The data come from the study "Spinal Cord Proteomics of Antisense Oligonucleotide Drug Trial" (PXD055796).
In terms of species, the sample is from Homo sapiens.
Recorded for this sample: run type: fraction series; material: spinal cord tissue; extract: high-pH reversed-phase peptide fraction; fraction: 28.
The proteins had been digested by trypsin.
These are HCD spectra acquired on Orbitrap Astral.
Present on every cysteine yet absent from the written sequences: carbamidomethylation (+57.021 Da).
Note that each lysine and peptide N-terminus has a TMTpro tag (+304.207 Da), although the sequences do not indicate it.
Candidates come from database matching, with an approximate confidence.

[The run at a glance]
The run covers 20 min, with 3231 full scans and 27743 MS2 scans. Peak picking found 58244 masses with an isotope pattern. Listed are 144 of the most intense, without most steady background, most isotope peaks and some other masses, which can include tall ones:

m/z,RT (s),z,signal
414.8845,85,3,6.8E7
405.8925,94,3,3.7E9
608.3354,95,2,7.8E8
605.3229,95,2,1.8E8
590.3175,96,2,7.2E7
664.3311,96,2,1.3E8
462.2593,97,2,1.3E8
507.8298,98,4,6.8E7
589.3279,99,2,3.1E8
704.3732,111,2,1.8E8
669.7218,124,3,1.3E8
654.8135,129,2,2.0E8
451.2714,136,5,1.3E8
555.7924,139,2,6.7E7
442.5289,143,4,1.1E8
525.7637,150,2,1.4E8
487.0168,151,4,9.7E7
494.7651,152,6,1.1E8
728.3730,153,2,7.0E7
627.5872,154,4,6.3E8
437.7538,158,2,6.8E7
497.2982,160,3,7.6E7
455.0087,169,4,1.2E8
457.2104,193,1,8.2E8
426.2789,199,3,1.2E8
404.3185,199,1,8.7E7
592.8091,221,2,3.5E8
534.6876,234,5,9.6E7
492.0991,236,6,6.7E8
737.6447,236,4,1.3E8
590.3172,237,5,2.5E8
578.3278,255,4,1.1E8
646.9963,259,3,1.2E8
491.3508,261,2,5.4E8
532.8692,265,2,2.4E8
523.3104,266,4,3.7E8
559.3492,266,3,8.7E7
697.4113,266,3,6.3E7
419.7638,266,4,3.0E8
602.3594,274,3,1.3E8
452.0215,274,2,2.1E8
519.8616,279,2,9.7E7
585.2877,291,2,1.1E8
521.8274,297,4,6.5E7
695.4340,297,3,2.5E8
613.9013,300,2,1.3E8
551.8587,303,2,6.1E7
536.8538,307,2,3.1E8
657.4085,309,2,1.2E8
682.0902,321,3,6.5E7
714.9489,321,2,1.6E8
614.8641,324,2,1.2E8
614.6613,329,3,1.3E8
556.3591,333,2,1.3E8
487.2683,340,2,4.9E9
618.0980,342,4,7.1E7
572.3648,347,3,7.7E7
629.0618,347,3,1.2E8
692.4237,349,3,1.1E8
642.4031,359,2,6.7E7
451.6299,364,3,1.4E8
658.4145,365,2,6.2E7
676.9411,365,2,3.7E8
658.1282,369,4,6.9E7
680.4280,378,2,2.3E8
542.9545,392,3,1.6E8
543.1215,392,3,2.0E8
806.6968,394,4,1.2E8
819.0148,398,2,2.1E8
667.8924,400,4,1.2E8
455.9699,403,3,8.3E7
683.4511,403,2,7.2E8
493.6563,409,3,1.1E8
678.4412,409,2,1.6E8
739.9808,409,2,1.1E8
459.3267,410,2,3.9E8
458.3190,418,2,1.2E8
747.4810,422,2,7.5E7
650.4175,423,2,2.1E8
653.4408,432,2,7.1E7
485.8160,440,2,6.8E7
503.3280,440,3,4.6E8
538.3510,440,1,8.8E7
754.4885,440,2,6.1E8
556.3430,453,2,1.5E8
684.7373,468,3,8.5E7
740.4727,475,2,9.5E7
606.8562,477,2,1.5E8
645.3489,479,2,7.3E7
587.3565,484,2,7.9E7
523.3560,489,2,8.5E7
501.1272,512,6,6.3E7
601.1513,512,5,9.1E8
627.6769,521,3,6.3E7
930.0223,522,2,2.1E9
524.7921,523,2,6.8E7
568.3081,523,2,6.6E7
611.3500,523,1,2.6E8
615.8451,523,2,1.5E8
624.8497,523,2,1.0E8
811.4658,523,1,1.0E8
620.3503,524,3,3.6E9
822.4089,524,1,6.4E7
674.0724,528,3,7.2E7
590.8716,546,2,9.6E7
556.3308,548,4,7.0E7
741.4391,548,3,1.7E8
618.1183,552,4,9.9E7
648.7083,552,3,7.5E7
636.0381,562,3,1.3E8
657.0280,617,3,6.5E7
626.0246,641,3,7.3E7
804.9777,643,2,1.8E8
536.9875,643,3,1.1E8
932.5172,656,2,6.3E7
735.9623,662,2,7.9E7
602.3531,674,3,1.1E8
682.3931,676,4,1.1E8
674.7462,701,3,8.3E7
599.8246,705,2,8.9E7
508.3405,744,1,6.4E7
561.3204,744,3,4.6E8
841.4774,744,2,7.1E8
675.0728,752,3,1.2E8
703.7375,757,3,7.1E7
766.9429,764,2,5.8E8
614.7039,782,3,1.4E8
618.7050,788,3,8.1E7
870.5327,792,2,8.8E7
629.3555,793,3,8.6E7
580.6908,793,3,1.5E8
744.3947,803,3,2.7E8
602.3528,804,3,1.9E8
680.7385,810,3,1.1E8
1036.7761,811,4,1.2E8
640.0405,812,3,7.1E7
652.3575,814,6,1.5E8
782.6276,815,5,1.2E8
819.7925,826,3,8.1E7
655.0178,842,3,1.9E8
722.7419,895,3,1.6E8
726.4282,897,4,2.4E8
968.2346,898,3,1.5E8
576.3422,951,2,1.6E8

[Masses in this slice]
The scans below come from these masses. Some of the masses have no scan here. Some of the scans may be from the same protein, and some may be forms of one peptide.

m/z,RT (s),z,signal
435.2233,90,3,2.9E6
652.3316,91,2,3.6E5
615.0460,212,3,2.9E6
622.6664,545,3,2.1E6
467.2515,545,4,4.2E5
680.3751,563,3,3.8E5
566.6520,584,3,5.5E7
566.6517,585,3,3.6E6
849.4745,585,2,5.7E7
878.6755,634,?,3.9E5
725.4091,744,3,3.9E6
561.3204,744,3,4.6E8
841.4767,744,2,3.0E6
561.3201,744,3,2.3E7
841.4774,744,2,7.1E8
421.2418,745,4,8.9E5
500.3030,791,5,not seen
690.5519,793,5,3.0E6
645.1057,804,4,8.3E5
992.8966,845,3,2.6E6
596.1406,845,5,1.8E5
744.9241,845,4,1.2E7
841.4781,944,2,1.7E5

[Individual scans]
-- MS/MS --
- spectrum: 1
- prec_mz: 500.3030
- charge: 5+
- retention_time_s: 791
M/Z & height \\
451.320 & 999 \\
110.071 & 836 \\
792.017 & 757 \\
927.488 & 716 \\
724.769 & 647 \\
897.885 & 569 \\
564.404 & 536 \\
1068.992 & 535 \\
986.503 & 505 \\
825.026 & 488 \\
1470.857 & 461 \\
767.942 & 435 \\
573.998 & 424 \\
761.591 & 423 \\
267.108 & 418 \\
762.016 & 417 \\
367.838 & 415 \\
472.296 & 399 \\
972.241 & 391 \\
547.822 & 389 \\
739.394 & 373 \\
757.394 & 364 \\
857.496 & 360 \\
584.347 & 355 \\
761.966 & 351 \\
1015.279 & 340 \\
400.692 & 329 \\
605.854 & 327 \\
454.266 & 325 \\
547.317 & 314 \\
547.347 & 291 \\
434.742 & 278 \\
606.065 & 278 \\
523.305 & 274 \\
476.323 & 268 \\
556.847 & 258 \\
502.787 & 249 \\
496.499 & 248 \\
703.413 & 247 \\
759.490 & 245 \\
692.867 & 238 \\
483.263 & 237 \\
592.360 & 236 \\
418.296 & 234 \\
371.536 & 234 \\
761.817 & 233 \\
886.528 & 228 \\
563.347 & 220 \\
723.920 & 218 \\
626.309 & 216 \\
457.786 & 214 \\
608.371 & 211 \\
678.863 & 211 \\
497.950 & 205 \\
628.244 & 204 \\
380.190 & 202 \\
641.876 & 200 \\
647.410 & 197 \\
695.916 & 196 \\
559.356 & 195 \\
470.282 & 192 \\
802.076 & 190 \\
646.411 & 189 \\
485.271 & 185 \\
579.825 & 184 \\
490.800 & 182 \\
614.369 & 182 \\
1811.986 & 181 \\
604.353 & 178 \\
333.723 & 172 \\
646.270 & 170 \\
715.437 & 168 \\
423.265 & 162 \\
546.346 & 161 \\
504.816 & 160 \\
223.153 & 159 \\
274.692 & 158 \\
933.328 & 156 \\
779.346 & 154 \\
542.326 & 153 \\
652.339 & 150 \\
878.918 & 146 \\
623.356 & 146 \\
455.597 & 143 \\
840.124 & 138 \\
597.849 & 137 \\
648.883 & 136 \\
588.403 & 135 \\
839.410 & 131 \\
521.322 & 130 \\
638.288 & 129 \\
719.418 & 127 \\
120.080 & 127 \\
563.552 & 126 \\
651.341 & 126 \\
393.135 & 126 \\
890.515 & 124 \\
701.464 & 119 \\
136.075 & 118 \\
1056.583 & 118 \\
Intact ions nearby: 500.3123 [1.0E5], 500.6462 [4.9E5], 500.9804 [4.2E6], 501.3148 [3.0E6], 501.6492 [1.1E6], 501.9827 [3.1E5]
Interpreted peaks: 110.071 is immonium H, 418.296 is b1, 451.320 is y1, 472.296 is y5^2, 496.499 is prec-17^5, 547.317 is b7-18^2, 547.822 is b7-17^2, 564.404 is y2, 605.854 is b8^2, 646.411 is b3, 647.410 is b3 13C, 701.464 is y3, 759.490 is b4, 767.942 is b12-18^2
First choice: LIDLHTNVATAVLEHIK selected as M+2
Conf.: 0.99

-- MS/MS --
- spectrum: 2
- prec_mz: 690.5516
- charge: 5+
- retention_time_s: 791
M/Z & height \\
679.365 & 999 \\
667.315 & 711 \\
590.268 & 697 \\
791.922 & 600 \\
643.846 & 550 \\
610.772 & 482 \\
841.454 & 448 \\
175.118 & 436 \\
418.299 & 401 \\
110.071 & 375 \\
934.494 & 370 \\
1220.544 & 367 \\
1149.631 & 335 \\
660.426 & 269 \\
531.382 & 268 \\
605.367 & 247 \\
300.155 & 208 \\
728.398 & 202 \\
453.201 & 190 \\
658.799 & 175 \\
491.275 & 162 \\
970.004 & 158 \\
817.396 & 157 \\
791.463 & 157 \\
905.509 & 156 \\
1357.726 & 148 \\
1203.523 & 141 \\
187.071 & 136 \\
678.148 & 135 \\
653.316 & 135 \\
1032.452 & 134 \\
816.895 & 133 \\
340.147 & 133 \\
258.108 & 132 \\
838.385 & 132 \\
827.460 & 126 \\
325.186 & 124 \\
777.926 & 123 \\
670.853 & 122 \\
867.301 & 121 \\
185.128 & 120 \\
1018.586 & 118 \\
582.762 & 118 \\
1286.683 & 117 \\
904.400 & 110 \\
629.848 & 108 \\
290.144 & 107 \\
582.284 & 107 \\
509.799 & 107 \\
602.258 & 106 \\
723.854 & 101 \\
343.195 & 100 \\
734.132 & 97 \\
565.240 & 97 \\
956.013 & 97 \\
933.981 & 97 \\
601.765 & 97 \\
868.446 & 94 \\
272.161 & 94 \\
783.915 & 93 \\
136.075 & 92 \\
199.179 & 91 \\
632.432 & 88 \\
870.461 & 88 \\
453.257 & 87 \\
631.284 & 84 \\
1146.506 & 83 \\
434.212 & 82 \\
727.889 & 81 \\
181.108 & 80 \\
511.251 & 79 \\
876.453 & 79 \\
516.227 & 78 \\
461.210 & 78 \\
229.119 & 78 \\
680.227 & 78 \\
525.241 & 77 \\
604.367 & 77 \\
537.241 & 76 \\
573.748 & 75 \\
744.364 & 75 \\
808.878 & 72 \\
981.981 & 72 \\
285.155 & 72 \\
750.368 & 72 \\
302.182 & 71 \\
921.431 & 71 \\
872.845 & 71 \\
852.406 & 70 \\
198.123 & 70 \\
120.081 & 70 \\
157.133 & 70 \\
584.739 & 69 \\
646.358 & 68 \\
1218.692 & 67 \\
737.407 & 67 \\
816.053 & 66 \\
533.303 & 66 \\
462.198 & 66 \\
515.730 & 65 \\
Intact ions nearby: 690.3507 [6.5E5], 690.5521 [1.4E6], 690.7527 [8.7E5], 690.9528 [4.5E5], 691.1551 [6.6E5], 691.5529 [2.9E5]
Interpreted peaks: 110.071 is immonium H, 120.081 is immonium F, 136.075 is immonium Y, 157.133 is int(AI-28), 175.118 is y1, 185.128 is int(AI), 187.071 is int(AD), 258.108 is int(ADA), 285.155 is int(LGN), 290.144 is y2, 300.155 is int(DAI), 325.186 is int(PQV), 418.299 is b1, 434.212 is int(HAPQ), 453.201 is y3, 511.251 is int(PQVAD), 531.382 is b2, 582.284 is int(PQVADA), 590.268 is y4, 632.432 is a3, 643.846 is b8^2, 660.426 is b3, 670.853 is b9-17^2, 679.365 is b9^2, 727.889 is b10^2, 791.463 is b4, 791.922 is b11^2, 838.385 is y6, 841.454 is b12^2, 868.446 is b13-17^2, 905.509 is b5, 934.494 is b14^2, 970.004 is b15^2, 1018.586 is b6, 1149.631 is b7, 1220.544 is y10-64, 1286.683 is b8, 1357.726 is b9
First choice: LLEMNLMHAPQVADAILGNQM[Oxidation]FTHYDR
Conf.: 0.90

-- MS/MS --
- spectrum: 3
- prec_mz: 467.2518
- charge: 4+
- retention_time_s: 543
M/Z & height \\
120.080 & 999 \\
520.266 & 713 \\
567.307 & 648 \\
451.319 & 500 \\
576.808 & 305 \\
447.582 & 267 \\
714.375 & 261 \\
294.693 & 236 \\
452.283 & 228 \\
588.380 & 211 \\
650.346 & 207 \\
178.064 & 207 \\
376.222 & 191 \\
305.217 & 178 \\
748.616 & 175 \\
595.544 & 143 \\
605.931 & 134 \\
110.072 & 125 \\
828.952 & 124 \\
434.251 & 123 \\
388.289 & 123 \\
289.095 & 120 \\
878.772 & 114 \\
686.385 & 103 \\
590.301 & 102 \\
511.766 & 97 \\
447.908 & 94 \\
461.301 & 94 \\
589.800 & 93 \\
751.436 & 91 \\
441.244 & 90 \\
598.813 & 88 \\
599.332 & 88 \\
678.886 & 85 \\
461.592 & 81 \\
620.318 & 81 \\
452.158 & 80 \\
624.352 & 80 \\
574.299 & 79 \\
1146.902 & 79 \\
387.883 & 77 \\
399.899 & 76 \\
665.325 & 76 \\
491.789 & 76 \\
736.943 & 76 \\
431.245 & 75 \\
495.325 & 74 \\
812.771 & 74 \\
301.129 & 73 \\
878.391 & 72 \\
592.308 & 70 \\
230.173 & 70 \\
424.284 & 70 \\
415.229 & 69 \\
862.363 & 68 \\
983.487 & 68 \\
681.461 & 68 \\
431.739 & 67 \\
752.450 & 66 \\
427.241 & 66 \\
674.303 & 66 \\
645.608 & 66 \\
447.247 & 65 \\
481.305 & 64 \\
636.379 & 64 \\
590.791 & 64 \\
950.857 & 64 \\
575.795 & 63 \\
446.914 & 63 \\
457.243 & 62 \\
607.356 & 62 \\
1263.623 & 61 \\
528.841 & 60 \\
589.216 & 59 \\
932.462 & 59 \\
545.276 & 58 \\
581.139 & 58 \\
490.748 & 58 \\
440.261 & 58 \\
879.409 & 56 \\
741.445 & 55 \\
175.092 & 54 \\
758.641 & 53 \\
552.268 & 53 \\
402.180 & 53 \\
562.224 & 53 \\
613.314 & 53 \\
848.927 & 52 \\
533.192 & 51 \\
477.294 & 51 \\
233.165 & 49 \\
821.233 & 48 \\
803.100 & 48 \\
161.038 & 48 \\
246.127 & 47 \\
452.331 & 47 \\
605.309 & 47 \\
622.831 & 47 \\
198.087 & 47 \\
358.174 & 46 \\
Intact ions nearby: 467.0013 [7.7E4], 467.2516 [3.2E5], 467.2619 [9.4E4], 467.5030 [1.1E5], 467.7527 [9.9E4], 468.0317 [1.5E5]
Interpreted peaks: 110.072 is immonium H, 120.080 is immonium F, 289.095 is int(CQ), 294.693 is y2^2, 301.129 is int(YH), 376.222 is y3^2, 402.180 is int(LCQ), 424.284 is a1, 431.739 is y4-17^2, 440.261 is y4^2, 451.319 is y1, 452.158 is int(CQY), 452.283 is b1, 511.766 is y5-17^2, 520.266 is y5^2, 567.307 is b2, 576.808 is y6^2, 588.380 is y2, 589.216 is int(CQYH), 650.346 is y7^2, 686.385 is a3, 714.375 is b3, 751.436 is y3
First choice: FDFLCQYHK
Conf.: 0.99

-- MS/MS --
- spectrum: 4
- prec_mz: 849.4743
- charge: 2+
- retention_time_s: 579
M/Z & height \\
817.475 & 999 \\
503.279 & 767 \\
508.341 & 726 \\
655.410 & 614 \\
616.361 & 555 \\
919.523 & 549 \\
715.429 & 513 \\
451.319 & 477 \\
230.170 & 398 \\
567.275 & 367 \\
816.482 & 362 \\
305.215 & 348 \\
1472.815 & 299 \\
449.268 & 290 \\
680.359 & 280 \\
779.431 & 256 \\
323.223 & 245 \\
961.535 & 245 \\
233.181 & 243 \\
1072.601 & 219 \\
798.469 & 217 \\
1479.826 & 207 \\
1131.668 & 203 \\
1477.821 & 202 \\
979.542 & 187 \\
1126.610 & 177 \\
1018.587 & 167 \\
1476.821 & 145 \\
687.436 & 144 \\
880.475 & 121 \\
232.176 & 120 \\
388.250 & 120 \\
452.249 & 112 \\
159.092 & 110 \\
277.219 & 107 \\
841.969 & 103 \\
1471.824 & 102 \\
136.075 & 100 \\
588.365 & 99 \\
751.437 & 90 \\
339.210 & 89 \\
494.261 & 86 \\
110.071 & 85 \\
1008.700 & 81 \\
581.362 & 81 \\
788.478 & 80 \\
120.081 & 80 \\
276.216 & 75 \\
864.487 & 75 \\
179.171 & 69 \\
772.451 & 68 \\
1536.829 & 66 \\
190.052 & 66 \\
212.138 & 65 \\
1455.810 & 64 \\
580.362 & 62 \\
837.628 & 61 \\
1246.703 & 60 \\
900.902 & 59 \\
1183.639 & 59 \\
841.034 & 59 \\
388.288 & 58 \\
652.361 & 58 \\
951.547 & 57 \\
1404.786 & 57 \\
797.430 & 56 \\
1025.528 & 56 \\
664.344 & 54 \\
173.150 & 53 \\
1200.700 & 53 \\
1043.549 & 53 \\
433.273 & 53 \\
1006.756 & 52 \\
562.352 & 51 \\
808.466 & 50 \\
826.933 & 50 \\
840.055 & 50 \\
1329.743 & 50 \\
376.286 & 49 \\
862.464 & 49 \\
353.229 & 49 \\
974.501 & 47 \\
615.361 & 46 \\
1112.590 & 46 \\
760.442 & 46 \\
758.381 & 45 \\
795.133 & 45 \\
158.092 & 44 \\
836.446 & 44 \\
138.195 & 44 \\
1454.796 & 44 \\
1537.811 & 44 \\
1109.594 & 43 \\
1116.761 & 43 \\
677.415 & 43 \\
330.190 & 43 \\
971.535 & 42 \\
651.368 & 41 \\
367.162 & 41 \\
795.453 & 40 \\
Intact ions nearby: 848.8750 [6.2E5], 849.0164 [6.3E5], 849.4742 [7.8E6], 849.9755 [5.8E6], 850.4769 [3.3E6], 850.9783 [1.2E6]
Interpreted peaks: 120.081 is immonium F, 136.075 is immonium Y, 305.215 is cleaved tag, 451.319 is y1, 452.249 is b1, 503.279 is b2-64, 508.341 is y2, 567.275 is b2, 616.361 is b3-64, 652.361 is a3, 655.410 is y3, 680.359 is b3, 715.429 is b4-64, 751.437 is a4, 779.431 is b4, 816.482 is b5-64, 817.475 is prec-64^2, 862.464 is b5-18, 880.475 is b5, 919.523 is y5, 979.542 is b6-64, 1018.587 is y6, 1025.528 is b6-18, 1043.549 is b6, 1126.610 is b7-64, 1131.668 is y7, 1246.703 is y8
First choice: M[Oxidation]DLVTYFGK
Conf.: 0.99

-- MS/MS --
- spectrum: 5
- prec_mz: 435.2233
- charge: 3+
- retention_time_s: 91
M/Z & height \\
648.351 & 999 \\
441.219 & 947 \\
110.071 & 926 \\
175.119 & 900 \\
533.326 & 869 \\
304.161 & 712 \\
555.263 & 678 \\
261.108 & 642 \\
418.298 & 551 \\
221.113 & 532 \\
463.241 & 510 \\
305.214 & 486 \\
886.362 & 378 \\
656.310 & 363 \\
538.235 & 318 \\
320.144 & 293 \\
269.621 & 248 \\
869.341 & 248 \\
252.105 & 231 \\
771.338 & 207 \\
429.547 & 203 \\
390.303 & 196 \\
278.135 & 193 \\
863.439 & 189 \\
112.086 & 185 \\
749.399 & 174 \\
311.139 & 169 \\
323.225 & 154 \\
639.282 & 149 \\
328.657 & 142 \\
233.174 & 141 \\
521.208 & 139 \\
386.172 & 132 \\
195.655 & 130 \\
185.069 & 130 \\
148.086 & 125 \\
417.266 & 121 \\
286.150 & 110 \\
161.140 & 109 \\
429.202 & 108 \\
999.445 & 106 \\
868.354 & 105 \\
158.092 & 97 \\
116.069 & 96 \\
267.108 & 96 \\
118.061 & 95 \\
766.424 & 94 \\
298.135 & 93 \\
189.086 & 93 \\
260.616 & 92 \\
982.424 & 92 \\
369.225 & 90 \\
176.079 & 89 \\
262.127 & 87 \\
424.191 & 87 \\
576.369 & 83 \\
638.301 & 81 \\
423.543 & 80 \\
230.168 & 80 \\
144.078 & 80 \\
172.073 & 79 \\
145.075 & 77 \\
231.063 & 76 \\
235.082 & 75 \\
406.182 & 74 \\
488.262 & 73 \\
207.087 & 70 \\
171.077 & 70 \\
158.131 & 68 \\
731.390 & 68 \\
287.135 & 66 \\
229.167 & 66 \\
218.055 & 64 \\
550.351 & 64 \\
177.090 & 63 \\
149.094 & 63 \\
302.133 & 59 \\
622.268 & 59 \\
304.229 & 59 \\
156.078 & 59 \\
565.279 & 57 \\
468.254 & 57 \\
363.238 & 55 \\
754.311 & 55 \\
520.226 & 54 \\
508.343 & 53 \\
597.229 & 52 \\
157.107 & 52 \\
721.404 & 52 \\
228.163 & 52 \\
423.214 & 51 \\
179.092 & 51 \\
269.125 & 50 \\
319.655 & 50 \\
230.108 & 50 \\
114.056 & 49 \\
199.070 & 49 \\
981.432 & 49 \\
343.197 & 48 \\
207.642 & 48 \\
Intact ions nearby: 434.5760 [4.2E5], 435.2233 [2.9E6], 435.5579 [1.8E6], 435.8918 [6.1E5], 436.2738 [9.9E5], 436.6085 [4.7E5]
Interpreted peaks: 110.071 is immonium H, 112.086 is immonium R-17, 157.107 is y1-18, 158.092 is y1-17, 175.119 is y1, 221.113 is y3^2, 231.063 is int(DD), 267.108 is int(HE), 269.621 is y4-17^2, 278.135 is y4^2, 286.150 is y2-18, 287.135 is y2-17, 304.161 is y2, 305.214 is cleaved tag, 319.655 is y5-18^2, 320.144 is y5-17^2, 328.657 is y5^2, 386.172 is y6^2, 390.303 is a1, 418.298 is b1, 423.214 is y3-18, 424.191 is y3-17, 429.547 is prec-17^3, 441.219 is y3, 533.326 is b2, 538.235 is y4-17, 555.263 is y4, 565.279 is b7^2, 638.301 is y5-18, 639.282 is y5-17, 648.351 is b3, 656.310 is y5, 721.404 is a4, 731.390 is b4-18, 749.399 is b4, 754.311 is y6-17, 771.338 is y6, 863.439 is b5, 868.354 is y7-18, 869.341 is y7-17, 886.362 is y7
First choice: LDDTNHER
Conf.: 0.99

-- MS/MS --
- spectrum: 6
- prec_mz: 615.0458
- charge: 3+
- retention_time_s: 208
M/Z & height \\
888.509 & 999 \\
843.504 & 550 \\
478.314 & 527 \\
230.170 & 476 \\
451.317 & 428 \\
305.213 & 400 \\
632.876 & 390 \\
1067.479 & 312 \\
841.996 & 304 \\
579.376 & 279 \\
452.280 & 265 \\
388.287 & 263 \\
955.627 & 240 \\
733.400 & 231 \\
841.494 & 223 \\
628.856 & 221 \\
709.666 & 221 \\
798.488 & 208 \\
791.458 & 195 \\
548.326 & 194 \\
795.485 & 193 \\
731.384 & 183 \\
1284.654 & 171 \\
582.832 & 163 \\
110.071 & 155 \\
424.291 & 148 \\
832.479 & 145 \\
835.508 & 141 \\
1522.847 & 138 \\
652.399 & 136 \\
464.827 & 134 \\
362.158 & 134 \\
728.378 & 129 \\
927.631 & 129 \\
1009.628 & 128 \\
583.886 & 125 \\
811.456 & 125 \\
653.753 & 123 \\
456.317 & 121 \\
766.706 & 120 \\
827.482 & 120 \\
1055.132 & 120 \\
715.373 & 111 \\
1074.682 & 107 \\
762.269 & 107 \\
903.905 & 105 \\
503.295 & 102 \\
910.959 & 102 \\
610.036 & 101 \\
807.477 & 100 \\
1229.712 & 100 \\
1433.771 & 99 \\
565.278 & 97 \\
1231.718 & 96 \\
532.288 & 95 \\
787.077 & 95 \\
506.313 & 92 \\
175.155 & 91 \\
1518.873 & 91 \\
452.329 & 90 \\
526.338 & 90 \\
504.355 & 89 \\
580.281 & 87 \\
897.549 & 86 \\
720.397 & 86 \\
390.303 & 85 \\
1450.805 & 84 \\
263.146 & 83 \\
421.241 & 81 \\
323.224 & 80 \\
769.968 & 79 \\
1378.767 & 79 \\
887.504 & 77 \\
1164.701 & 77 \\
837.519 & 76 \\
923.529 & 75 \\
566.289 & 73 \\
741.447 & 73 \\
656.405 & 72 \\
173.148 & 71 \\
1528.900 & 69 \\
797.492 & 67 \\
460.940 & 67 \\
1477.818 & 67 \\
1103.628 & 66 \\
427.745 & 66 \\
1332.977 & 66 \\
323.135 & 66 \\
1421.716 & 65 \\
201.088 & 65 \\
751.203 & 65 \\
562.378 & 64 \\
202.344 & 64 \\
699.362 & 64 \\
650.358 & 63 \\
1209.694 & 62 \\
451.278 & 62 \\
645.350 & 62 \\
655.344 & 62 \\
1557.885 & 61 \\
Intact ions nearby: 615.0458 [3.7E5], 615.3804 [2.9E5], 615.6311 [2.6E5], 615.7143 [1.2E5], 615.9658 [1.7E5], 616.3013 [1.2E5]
Interpreted peaks: 305.213 is cleaved tag, 424.291 is a1, 451.317 is y1, 452.280 is b1, 478.314 is b3^2, 579.376 is y2, 632.876 is b6^2, 652.399 is y6-17^2, 791.458 is y4, 888.509 is y5, 927.631 is a3, 955.627 is b3
First choice: FAKPPDQK
Conf.: 0.95

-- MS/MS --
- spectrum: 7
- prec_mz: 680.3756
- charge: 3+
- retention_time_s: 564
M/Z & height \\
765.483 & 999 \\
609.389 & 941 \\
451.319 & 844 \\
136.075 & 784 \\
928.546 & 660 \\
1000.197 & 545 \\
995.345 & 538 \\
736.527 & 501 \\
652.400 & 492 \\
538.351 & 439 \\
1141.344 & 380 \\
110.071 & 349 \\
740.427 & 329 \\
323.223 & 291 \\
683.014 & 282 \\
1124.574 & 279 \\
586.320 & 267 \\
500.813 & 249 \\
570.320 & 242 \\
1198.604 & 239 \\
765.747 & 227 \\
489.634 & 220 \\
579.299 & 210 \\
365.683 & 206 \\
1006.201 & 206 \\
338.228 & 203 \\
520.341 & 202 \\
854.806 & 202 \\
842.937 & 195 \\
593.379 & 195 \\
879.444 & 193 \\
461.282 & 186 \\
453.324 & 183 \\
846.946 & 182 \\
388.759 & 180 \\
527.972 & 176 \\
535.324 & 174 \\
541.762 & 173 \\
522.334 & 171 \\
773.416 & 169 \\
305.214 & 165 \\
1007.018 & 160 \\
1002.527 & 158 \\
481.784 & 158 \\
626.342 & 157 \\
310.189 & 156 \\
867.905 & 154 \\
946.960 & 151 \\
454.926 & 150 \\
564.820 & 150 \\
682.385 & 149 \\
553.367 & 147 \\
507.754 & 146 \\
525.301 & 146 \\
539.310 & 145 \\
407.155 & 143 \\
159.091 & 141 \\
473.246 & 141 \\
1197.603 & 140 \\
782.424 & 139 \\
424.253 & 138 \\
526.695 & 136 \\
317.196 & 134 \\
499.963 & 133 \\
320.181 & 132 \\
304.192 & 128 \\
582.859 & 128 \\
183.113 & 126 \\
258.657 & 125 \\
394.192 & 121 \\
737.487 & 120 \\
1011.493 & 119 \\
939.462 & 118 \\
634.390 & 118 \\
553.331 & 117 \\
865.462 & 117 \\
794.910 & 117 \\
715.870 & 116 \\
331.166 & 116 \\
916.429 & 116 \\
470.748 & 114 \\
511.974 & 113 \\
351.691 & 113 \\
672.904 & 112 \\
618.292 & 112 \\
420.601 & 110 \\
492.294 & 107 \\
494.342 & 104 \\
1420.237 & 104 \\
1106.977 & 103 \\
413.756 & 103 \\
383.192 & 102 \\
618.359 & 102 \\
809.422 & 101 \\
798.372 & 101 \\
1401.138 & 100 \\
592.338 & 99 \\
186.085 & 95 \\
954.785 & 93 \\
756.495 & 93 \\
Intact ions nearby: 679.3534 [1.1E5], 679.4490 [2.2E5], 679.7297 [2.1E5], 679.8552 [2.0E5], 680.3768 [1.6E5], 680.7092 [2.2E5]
Interpreted peaks: 136.075 is immonium Y, 305.214 is cleaved tag, 407.155 is int(YNE), 451.319 is y1, 520.341 is y2-18, 535.324 is b2-18, 538.351 is y2, 553.331 is b2, 609.389 is y3, 634.390 is b3-18, 652.400 is b3, 737.487 is a4, 740.427 is y4, 765.483 is b4, 928.546 is b5
First choice: FTVIYNEQMASK
Conf.: 0.99

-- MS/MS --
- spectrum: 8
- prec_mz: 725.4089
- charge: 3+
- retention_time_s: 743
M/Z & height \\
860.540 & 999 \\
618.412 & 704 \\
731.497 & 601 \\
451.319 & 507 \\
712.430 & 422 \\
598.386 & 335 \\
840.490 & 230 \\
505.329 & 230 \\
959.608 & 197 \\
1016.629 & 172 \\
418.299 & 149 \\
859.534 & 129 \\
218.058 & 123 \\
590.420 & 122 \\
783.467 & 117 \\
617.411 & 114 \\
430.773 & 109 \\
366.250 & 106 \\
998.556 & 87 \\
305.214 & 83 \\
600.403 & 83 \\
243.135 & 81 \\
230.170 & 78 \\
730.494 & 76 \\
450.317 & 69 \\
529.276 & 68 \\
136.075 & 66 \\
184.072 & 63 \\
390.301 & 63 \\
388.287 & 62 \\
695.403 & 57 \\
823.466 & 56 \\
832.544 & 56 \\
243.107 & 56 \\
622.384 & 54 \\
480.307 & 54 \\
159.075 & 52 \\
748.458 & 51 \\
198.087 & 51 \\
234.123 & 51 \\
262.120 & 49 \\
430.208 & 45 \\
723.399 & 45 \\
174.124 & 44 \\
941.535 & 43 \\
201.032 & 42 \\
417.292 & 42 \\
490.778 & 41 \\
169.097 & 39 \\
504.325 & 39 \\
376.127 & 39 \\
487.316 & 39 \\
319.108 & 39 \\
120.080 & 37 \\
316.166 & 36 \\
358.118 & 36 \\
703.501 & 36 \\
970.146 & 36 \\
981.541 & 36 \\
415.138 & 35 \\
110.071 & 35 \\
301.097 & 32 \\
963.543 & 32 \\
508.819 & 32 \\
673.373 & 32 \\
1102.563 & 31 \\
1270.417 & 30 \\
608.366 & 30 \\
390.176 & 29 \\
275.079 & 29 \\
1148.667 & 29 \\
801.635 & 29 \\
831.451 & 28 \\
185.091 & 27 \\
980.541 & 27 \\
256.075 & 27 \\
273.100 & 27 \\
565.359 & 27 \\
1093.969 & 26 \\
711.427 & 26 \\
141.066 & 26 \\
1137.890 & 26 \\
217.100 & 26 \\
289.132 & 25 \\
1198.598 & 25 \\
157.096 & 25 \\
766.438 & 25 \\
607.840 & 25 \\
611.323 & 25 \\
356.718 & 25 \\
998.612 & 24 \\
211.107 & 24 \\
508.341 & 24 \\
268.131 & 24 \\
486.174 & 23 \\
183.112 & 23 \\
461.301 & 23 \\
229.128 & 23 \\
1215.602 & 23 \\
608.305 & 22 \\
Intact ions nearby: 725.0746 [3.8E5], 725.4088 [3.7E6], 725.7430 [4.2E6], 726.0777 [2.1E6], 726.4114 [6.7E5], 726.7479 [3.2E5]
Interpreted peaks: 120.080 is immonium F, 141.066 is int(GT-18), 157.096 is int(VG), 159.075 is int(GT), 218.058 is int(GC), 234.123 is int(NF-28), 243.107 is int(GAN), 243.135 is int(LE), 262.120 is int(NF), 275.079 is int(GCG), 301.097 is int(CGT-18), 305.214 is cleaved tag, 319.108 is int(CGT), 356.718 is y3^2, 376.127 is int(GCGT), 390.176 is int(GANF), 390.301 is a1, 418.299 is b1, 451.319 is y1, 487.316 is b2-18, 490.778 is y7-18^2, 505.329 is b2, 590.420 is a3, 598.386 is y2, 600.403 is b3-18, 608.305 is y9^2, 618.412 is b3, 695.403 is y3-17, 703.501 is a4, 712.430 is y3, 731.497 is b4, 766.438 is y4-17, 783.467 is y4, 823.466 is y5-17, 832.544 is a5, 840.490 is y5, 860.540 is b5, 941.535 is y6, 959.608 is b6, 980.541 is y7-18, 998.556 is y7, 998.612 is b7-18, 1016.629 is b7, 1215.602 is y9
First choice: LSLLEVGCGTGANFK
Conf.: 0.99

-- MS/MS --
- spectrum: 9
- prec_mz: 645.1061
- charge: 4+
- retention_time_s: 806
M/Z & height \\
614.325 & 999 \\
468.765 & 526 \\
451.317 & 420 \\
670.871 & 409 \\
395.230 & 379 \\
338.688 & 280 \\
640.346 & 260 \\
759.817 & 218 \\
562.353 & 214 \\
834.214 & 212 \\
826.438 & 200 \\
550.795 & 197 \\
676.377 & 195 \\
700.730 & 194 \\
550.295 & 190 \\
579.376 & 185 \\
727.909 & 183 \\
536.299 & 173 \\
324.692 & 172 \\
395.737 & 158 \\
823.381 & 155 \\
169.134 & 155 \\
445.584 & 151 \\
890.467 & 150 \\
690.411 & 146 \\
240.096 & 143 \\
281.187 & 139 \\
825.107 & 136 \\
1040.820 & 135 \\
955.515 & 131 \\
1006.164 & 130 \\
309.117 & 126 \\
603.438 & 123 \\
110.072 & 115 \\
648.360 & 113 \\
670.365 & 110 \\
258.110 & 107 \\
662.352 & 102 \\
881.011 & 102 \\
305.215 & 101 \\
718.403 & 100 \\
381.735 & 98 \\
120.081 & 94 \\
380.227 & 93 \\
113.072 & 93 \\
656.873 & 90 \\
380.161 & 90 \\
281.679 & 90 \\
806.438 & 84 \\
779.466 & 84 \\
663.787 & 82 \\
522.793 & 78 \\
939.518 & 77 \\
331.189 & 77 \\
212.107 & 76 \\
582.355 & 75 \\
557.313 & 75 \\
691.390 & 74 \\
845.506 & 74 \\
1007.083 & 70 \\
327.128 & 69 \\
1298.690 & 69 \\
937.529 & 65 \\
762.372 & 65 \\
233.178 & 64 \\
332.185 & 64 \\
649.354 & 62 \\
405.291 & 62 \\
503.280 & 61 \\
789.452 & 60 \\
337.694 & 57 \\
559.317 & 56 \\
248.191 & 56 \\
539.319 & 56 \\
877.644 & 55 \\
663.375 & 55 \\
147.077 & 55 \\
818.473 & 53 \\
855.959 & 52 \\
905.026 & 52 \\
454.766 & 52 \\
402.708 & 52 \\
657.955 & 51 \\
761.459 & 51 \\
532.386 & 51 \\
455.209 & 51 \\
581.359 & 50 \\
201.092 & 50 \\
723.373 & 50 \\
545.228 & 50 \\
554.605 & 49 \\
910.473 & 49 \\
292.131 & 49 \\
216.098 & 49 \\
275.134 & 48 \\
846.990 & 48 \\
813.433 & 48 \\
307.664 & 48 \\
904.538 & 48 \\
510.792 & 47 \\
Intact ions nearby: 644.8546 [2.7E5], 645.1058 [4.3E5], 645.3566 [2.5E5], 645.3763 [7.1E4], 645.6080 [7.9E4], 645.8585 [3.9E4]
Interpreted peaks: 110.072 is immonium H, 120.081 is immonium F, 216.098 is int(GAS), 281.679 is y2-17^2, 305.215 is cleaved tag, 338.688 is b3^2, 395.230 is b4^2, 451.317 is y1, 468.765 is b5^2, 539.319 is b2, 550.295 is b6^2, 550.795 is b6^2 13C, 562.353 is y2-17, 579.376 is y2, 614.325 is b7^2, 640.346 is prec-18^4, 662.352 is b8-17^2, 670.871 is b8^2, 676.377 is b3, 690.411 is y3-18, 691.390 is y3-17, 718.403 is b9-18^2, 761.459 is a4, 779.466 is y4, 789.452 is b4, 855.959 is b12^2, 890.467 is b13-18^2, 937.529 is y6
First choice: SFHIFYQLIEGASAEQK selected as M+1
Conf.: 0.99

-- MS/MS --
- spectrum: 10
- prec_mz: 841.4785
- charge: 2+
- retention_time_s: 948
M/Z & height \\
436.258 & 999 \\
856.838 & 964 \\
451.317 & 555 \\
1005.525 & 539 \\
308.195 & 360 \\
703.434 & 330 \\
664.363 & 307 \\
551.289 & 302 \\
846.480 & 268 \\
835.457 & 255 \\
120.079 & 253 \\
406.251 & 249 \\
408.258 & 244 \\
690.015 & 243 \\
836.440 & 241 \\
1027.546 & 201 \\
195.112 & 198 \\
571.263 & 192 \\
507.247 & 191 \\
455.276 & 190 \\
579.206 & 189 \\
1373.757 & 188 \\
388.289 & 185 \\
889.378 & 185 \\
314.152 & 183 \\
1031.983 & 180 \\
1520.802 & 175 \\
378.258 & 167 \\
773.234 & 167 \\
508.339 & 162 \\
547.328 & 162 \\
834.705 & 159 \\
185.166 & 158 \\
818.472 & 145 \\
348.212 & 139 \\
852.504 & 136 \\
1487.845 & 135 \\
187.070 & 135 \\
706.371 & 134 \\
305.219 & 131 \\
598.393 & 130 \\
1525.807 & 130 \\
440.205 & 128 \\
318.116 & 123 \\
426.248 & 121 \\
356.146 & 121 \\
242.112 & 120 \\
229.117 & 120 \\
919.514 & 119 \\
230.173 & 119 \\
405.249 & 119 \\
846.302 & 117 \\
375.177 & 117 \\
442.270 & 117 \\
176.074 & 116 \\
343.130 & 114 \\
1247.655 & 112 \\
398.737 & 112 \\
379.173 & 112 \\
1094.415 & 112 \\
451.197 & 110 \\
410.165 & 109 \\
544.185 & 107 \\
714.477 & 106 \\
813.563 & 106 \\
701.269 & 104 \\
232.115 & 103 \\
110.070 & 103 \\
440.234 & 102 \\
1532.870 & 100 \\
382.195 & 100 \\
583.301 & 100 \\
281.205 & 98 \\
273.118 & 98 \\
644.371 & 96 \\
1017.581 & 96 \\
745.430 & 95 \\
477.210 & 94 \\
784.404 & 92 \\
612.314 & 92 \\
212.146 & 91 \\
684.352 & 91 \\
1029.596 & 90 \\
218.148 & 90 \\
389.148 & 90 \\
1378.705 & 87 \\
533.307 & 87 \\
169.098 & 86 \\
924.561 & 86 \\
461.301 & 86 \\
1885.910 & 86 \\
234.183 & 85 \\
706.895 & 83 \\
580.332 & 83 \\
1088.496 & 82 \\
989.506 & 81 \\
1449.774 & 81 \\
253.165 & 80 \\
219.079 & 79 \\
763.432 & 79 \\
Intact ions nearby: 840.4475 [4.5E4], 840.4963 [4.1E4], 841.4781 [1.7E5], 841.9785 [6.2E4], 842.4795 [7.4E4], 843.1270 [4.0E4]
Against scan 4, this peptide measures about 15.99 Da lighter. Shared peaks include scan 4's y1, y2 and y5. Moved by the same mass: scan 4's b1 to 436.258, b2 to 551.289, b3 to 664.363, b4 to 763.432, b6 to 1027.546.
Interpreted peaks: 120.079 is immonium F, 408.258 is a1, 436.258 is b1, 451.317 is y1, 508.339 is y2, 551.289 is b2, 664.363 is b3, 745.430 is b4-18, 763.432 is b4, 818.472 is y4, 846.480 is b5-18, 919.514 is y5, 1027.546 is b6
First choice: MDLVTYFGK
Conf.: 0.99

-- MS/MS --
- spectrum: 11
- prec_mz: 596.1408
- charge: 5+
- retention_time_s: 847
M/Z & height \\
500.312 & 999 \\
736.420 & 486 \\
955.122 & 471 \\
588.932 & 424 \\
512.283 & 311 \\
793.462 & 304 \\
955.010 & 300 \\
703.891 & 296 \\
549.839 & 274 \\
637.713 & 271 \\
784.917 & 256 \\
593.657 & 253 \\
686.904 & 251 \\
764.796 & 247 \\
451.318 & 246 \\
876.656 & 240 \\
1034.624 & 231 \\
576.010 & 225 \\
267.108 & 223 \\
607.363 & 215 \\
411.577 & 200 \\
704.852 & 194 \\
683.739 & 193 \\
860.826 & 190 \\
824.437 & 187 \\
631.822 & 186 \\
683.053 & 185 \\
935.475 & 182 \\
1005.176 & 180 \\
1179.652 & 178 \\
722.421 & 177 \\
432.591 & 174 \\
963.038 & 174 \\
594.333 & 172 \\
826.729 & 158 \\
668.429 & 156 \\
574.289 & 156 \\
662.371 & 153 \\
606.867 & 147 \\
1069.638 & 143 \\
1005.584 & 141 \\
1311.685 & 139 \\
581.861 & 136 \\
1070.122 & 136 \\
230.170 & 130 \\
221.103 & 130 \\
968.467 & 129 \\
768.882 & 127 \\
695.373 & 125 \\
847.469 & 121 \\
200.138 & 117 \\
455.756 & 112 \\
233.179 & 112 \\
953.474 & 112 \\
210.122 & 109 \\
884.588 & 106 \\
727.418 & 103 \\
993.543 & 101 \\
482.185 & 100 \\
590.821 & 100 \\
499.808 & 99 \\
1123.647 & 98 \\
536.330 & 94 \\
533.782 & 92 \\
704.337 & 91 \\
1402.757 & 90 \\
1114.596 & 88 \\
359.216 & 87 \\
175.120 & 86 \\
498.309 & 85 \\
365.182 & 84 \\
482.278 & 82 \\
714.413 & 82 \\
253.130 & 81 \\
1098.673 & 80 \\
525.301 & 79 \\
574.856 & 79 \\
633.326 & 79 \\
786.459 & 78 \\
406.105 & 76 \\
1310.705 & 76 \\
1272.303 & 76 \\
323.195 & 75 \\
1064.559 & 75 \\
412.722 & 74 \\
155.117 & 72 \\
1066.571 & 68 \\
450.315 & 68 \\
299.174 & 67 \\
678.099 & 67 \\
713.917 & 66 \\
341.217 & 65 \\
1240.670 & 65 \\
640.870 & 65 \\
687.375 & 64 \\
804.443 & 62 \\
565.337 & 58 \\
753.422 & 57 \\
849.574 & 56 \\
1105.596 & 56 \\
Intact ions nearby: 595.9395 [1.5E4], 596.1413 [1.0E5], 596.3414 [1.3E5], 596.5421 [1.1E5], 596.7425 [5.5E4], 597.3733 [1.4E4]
Interpreted peaks: 175.120 is y1, 341.217 is int(QVL), 412.722 is y7^2, 500.312 is b3^2, 533.782 is y9^2, 549.839 is b4^2, 574.289 is y5, 606.867 is b5^2, 607.363 is b5^2 13C, 687.375 is y6, 695.373 is y12-17^2, 703.891 is y12^2, 727.418 is b8-18^2, 736.420 is b8^2, 753.422 is y13^2, 824.437 is y7, 884.588 is b2, 935.475 is y8-18, 953.474 is y8, 1066.571 is y9, 1098.673 is b4, 1179.652 is y10
First choice: KFDVNTSAVQVLIEHIGNLDR
Conf.: 0.99

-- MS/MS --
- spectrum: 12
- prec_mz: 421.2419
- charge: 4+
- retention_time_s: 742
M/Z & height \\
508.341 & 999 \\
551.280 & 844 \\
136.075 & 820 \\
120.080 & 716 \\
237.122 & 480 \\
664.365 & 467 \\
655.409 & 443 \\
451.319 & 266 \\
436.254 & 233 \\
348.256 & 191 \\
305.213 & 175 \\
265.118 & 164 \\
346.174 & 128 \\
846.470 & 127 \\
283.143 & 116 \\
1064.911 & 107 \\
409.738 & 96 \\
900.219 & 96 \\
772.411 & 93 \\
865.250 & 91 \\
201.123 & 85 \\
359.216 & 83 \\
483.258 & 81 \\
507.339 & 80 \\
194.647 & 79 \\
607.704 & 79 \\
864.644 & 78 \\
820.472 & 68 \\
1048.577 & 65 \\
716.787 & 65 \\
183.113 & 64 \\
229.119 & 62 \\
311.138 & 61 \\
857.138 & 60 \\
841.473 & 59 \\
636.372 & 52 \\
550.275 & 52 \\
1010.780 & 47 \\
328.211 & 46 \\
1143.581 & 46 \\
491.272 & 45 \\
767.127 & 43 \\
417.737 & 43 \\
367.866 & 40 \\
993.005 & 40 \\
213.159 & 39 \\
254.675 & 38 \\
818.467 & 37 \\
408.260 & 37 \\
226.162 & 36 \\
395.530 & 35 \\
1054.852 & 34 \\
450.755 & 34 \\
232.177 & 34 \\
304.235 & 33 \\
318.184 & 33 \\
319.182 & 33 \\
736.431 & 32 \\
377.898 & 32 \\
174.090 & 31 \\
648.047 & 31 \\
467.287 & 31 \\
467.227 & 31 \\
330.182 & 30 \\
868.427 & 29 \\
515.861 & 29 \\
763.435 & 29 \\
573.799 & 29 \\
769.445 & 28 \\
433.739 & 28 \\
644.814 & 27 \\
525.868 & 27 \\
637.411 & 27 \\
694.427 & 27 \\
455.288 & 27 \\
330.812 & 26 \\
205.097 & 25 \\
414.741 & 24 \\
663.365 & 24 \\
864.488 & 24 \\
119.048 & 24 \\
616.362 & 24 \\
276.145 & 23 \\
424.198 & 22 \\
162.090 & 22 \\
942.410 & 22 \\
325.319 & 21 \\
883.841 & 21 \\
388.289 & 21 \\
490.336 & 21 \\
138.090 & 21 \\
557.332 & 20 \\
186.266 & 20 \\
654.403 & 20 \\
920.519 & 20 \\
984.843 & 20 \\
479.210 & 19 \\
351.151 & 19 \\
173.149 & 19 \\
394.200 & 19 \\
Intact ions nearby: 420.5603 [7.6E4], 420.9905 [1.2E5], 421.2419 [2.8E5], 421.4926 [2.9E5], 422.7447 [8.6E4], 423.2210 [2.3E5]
Same neutral mass as scan 10, at another charge, but 3 min earlier. Recurring here: scan 10's b1, b2, b3, b4, y1, y2 and y4.
Interpreted peaks: 120.080 is immonium F, 136.075 is immonium Y, 183.113 is int(VT-18), 201.123 is int(VT), 205.097 is int(FG), 213.159 is int(LV), 226.162 is y1^2, 229.119 is int(DL), 237.122 is int(TY-28), 254.675 is y2^2, 265.118 is int(TY), 283.143 is int(YF-28), 305.213 is cleaved tag, 311.138 is int(YF), 328.211 is y3^2, 408.260 is a1, 409.738 is y4^2, 436.254 is b1, 451.319 is y1, 508.341 is y2, 551.280 is b2, 557.332 is y7-18^2, 636.372 is a3, 655.409 is y3, 664.365 is b3, 763.435 is b4, 818.467 is y4, 841.473 is prec^2, 846.470 is b5-18, 864.488 is b5
First choice: MDLVTYFGK
Conf.: 0.99

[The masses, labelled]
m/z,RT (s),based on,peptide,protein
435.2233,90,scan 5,LDDTNHER,CNP
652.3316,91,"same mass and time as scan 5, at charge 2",LDDTNHER,CNP
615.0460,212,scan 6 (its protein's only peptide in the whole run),FAKPPDQK,SYNCRIP (rests on one peptide)
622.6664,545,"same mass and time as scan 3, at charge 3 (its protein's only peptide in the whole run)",FDFLCQYHK,OLA1 (rests on one peptide)
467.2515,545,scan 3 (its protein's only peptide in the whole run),FDFLCQYHK,OLA1 (rests on one peptide)
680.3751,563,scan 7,FTVIYNEQMASK,TMT1A
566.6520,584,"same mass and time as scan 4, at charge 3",M[Oxidation]DLVTYFGK,CNP
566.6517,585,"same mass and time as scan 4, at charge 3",M[Oxidation]DLVTYFGK,CNP
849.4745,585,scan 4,M[Oxidation]DLVTYFGK,CNP
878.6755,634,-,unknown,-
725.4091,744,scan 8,LSLLEVGCGTGANFK,TMT1A
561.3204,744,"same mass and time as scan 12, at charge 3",MDLVTYFGK,CNP
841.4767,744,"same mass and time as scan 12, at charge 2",MDLVTYFGK,CNP
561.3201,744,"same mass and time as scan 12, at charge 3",MDLVTYFGK,CNP
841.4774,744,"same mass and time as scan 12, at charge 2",MDLVTYFGK,CNP
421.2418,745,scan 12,MDLVTYFGK,CNP
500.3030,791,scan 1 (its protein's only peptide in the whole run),LIDLHTNVATAVLEHIK selected as M+2,SCFD1 (rests on one peptide)
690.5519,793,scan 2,LLEMNLMHAPQVADAILGNQM[Oxidation]FTHYDR,CLTC
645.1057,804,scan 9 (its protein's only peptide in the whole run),SFHIFYQLIEGASAEQK selected as M+1,MYO1E (rests on one peptide)
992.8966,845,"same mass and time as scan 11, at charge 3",KFDVNTSAVQVLIEHIGNLDR,CLTC
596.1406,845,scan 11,KFDVNTSAVQVLIEHIGNLDR,CLTC
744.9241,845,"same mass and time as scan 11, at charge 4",KFDVNTSAVQVLIEHIGNLDR,CLTC
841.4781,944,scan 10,MDLVTYFGK,CNP

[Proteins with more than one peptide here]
- Scans 2 and 11: 2 peptides of Clathrin heavy chain 1 (CLTC, Q00610). These scans cover residues 584-610 and 1074-1094 of its 1675 residues.
- Scans 4, 5, 10 and 12: 2 peptides of 2',3'-cyclic-nucleotide 3'-phosphodiesterase (CNP, P09543). These scans cover residues 121-128 and 236-244 of its 421 residues.
- Scans 7 and 8: 2 peptides of Thiol S-methyltransferase TMT1A (TMT1A, Q9H8H3). These scans cover residues 43-54 and 72-86 of its 244 residues.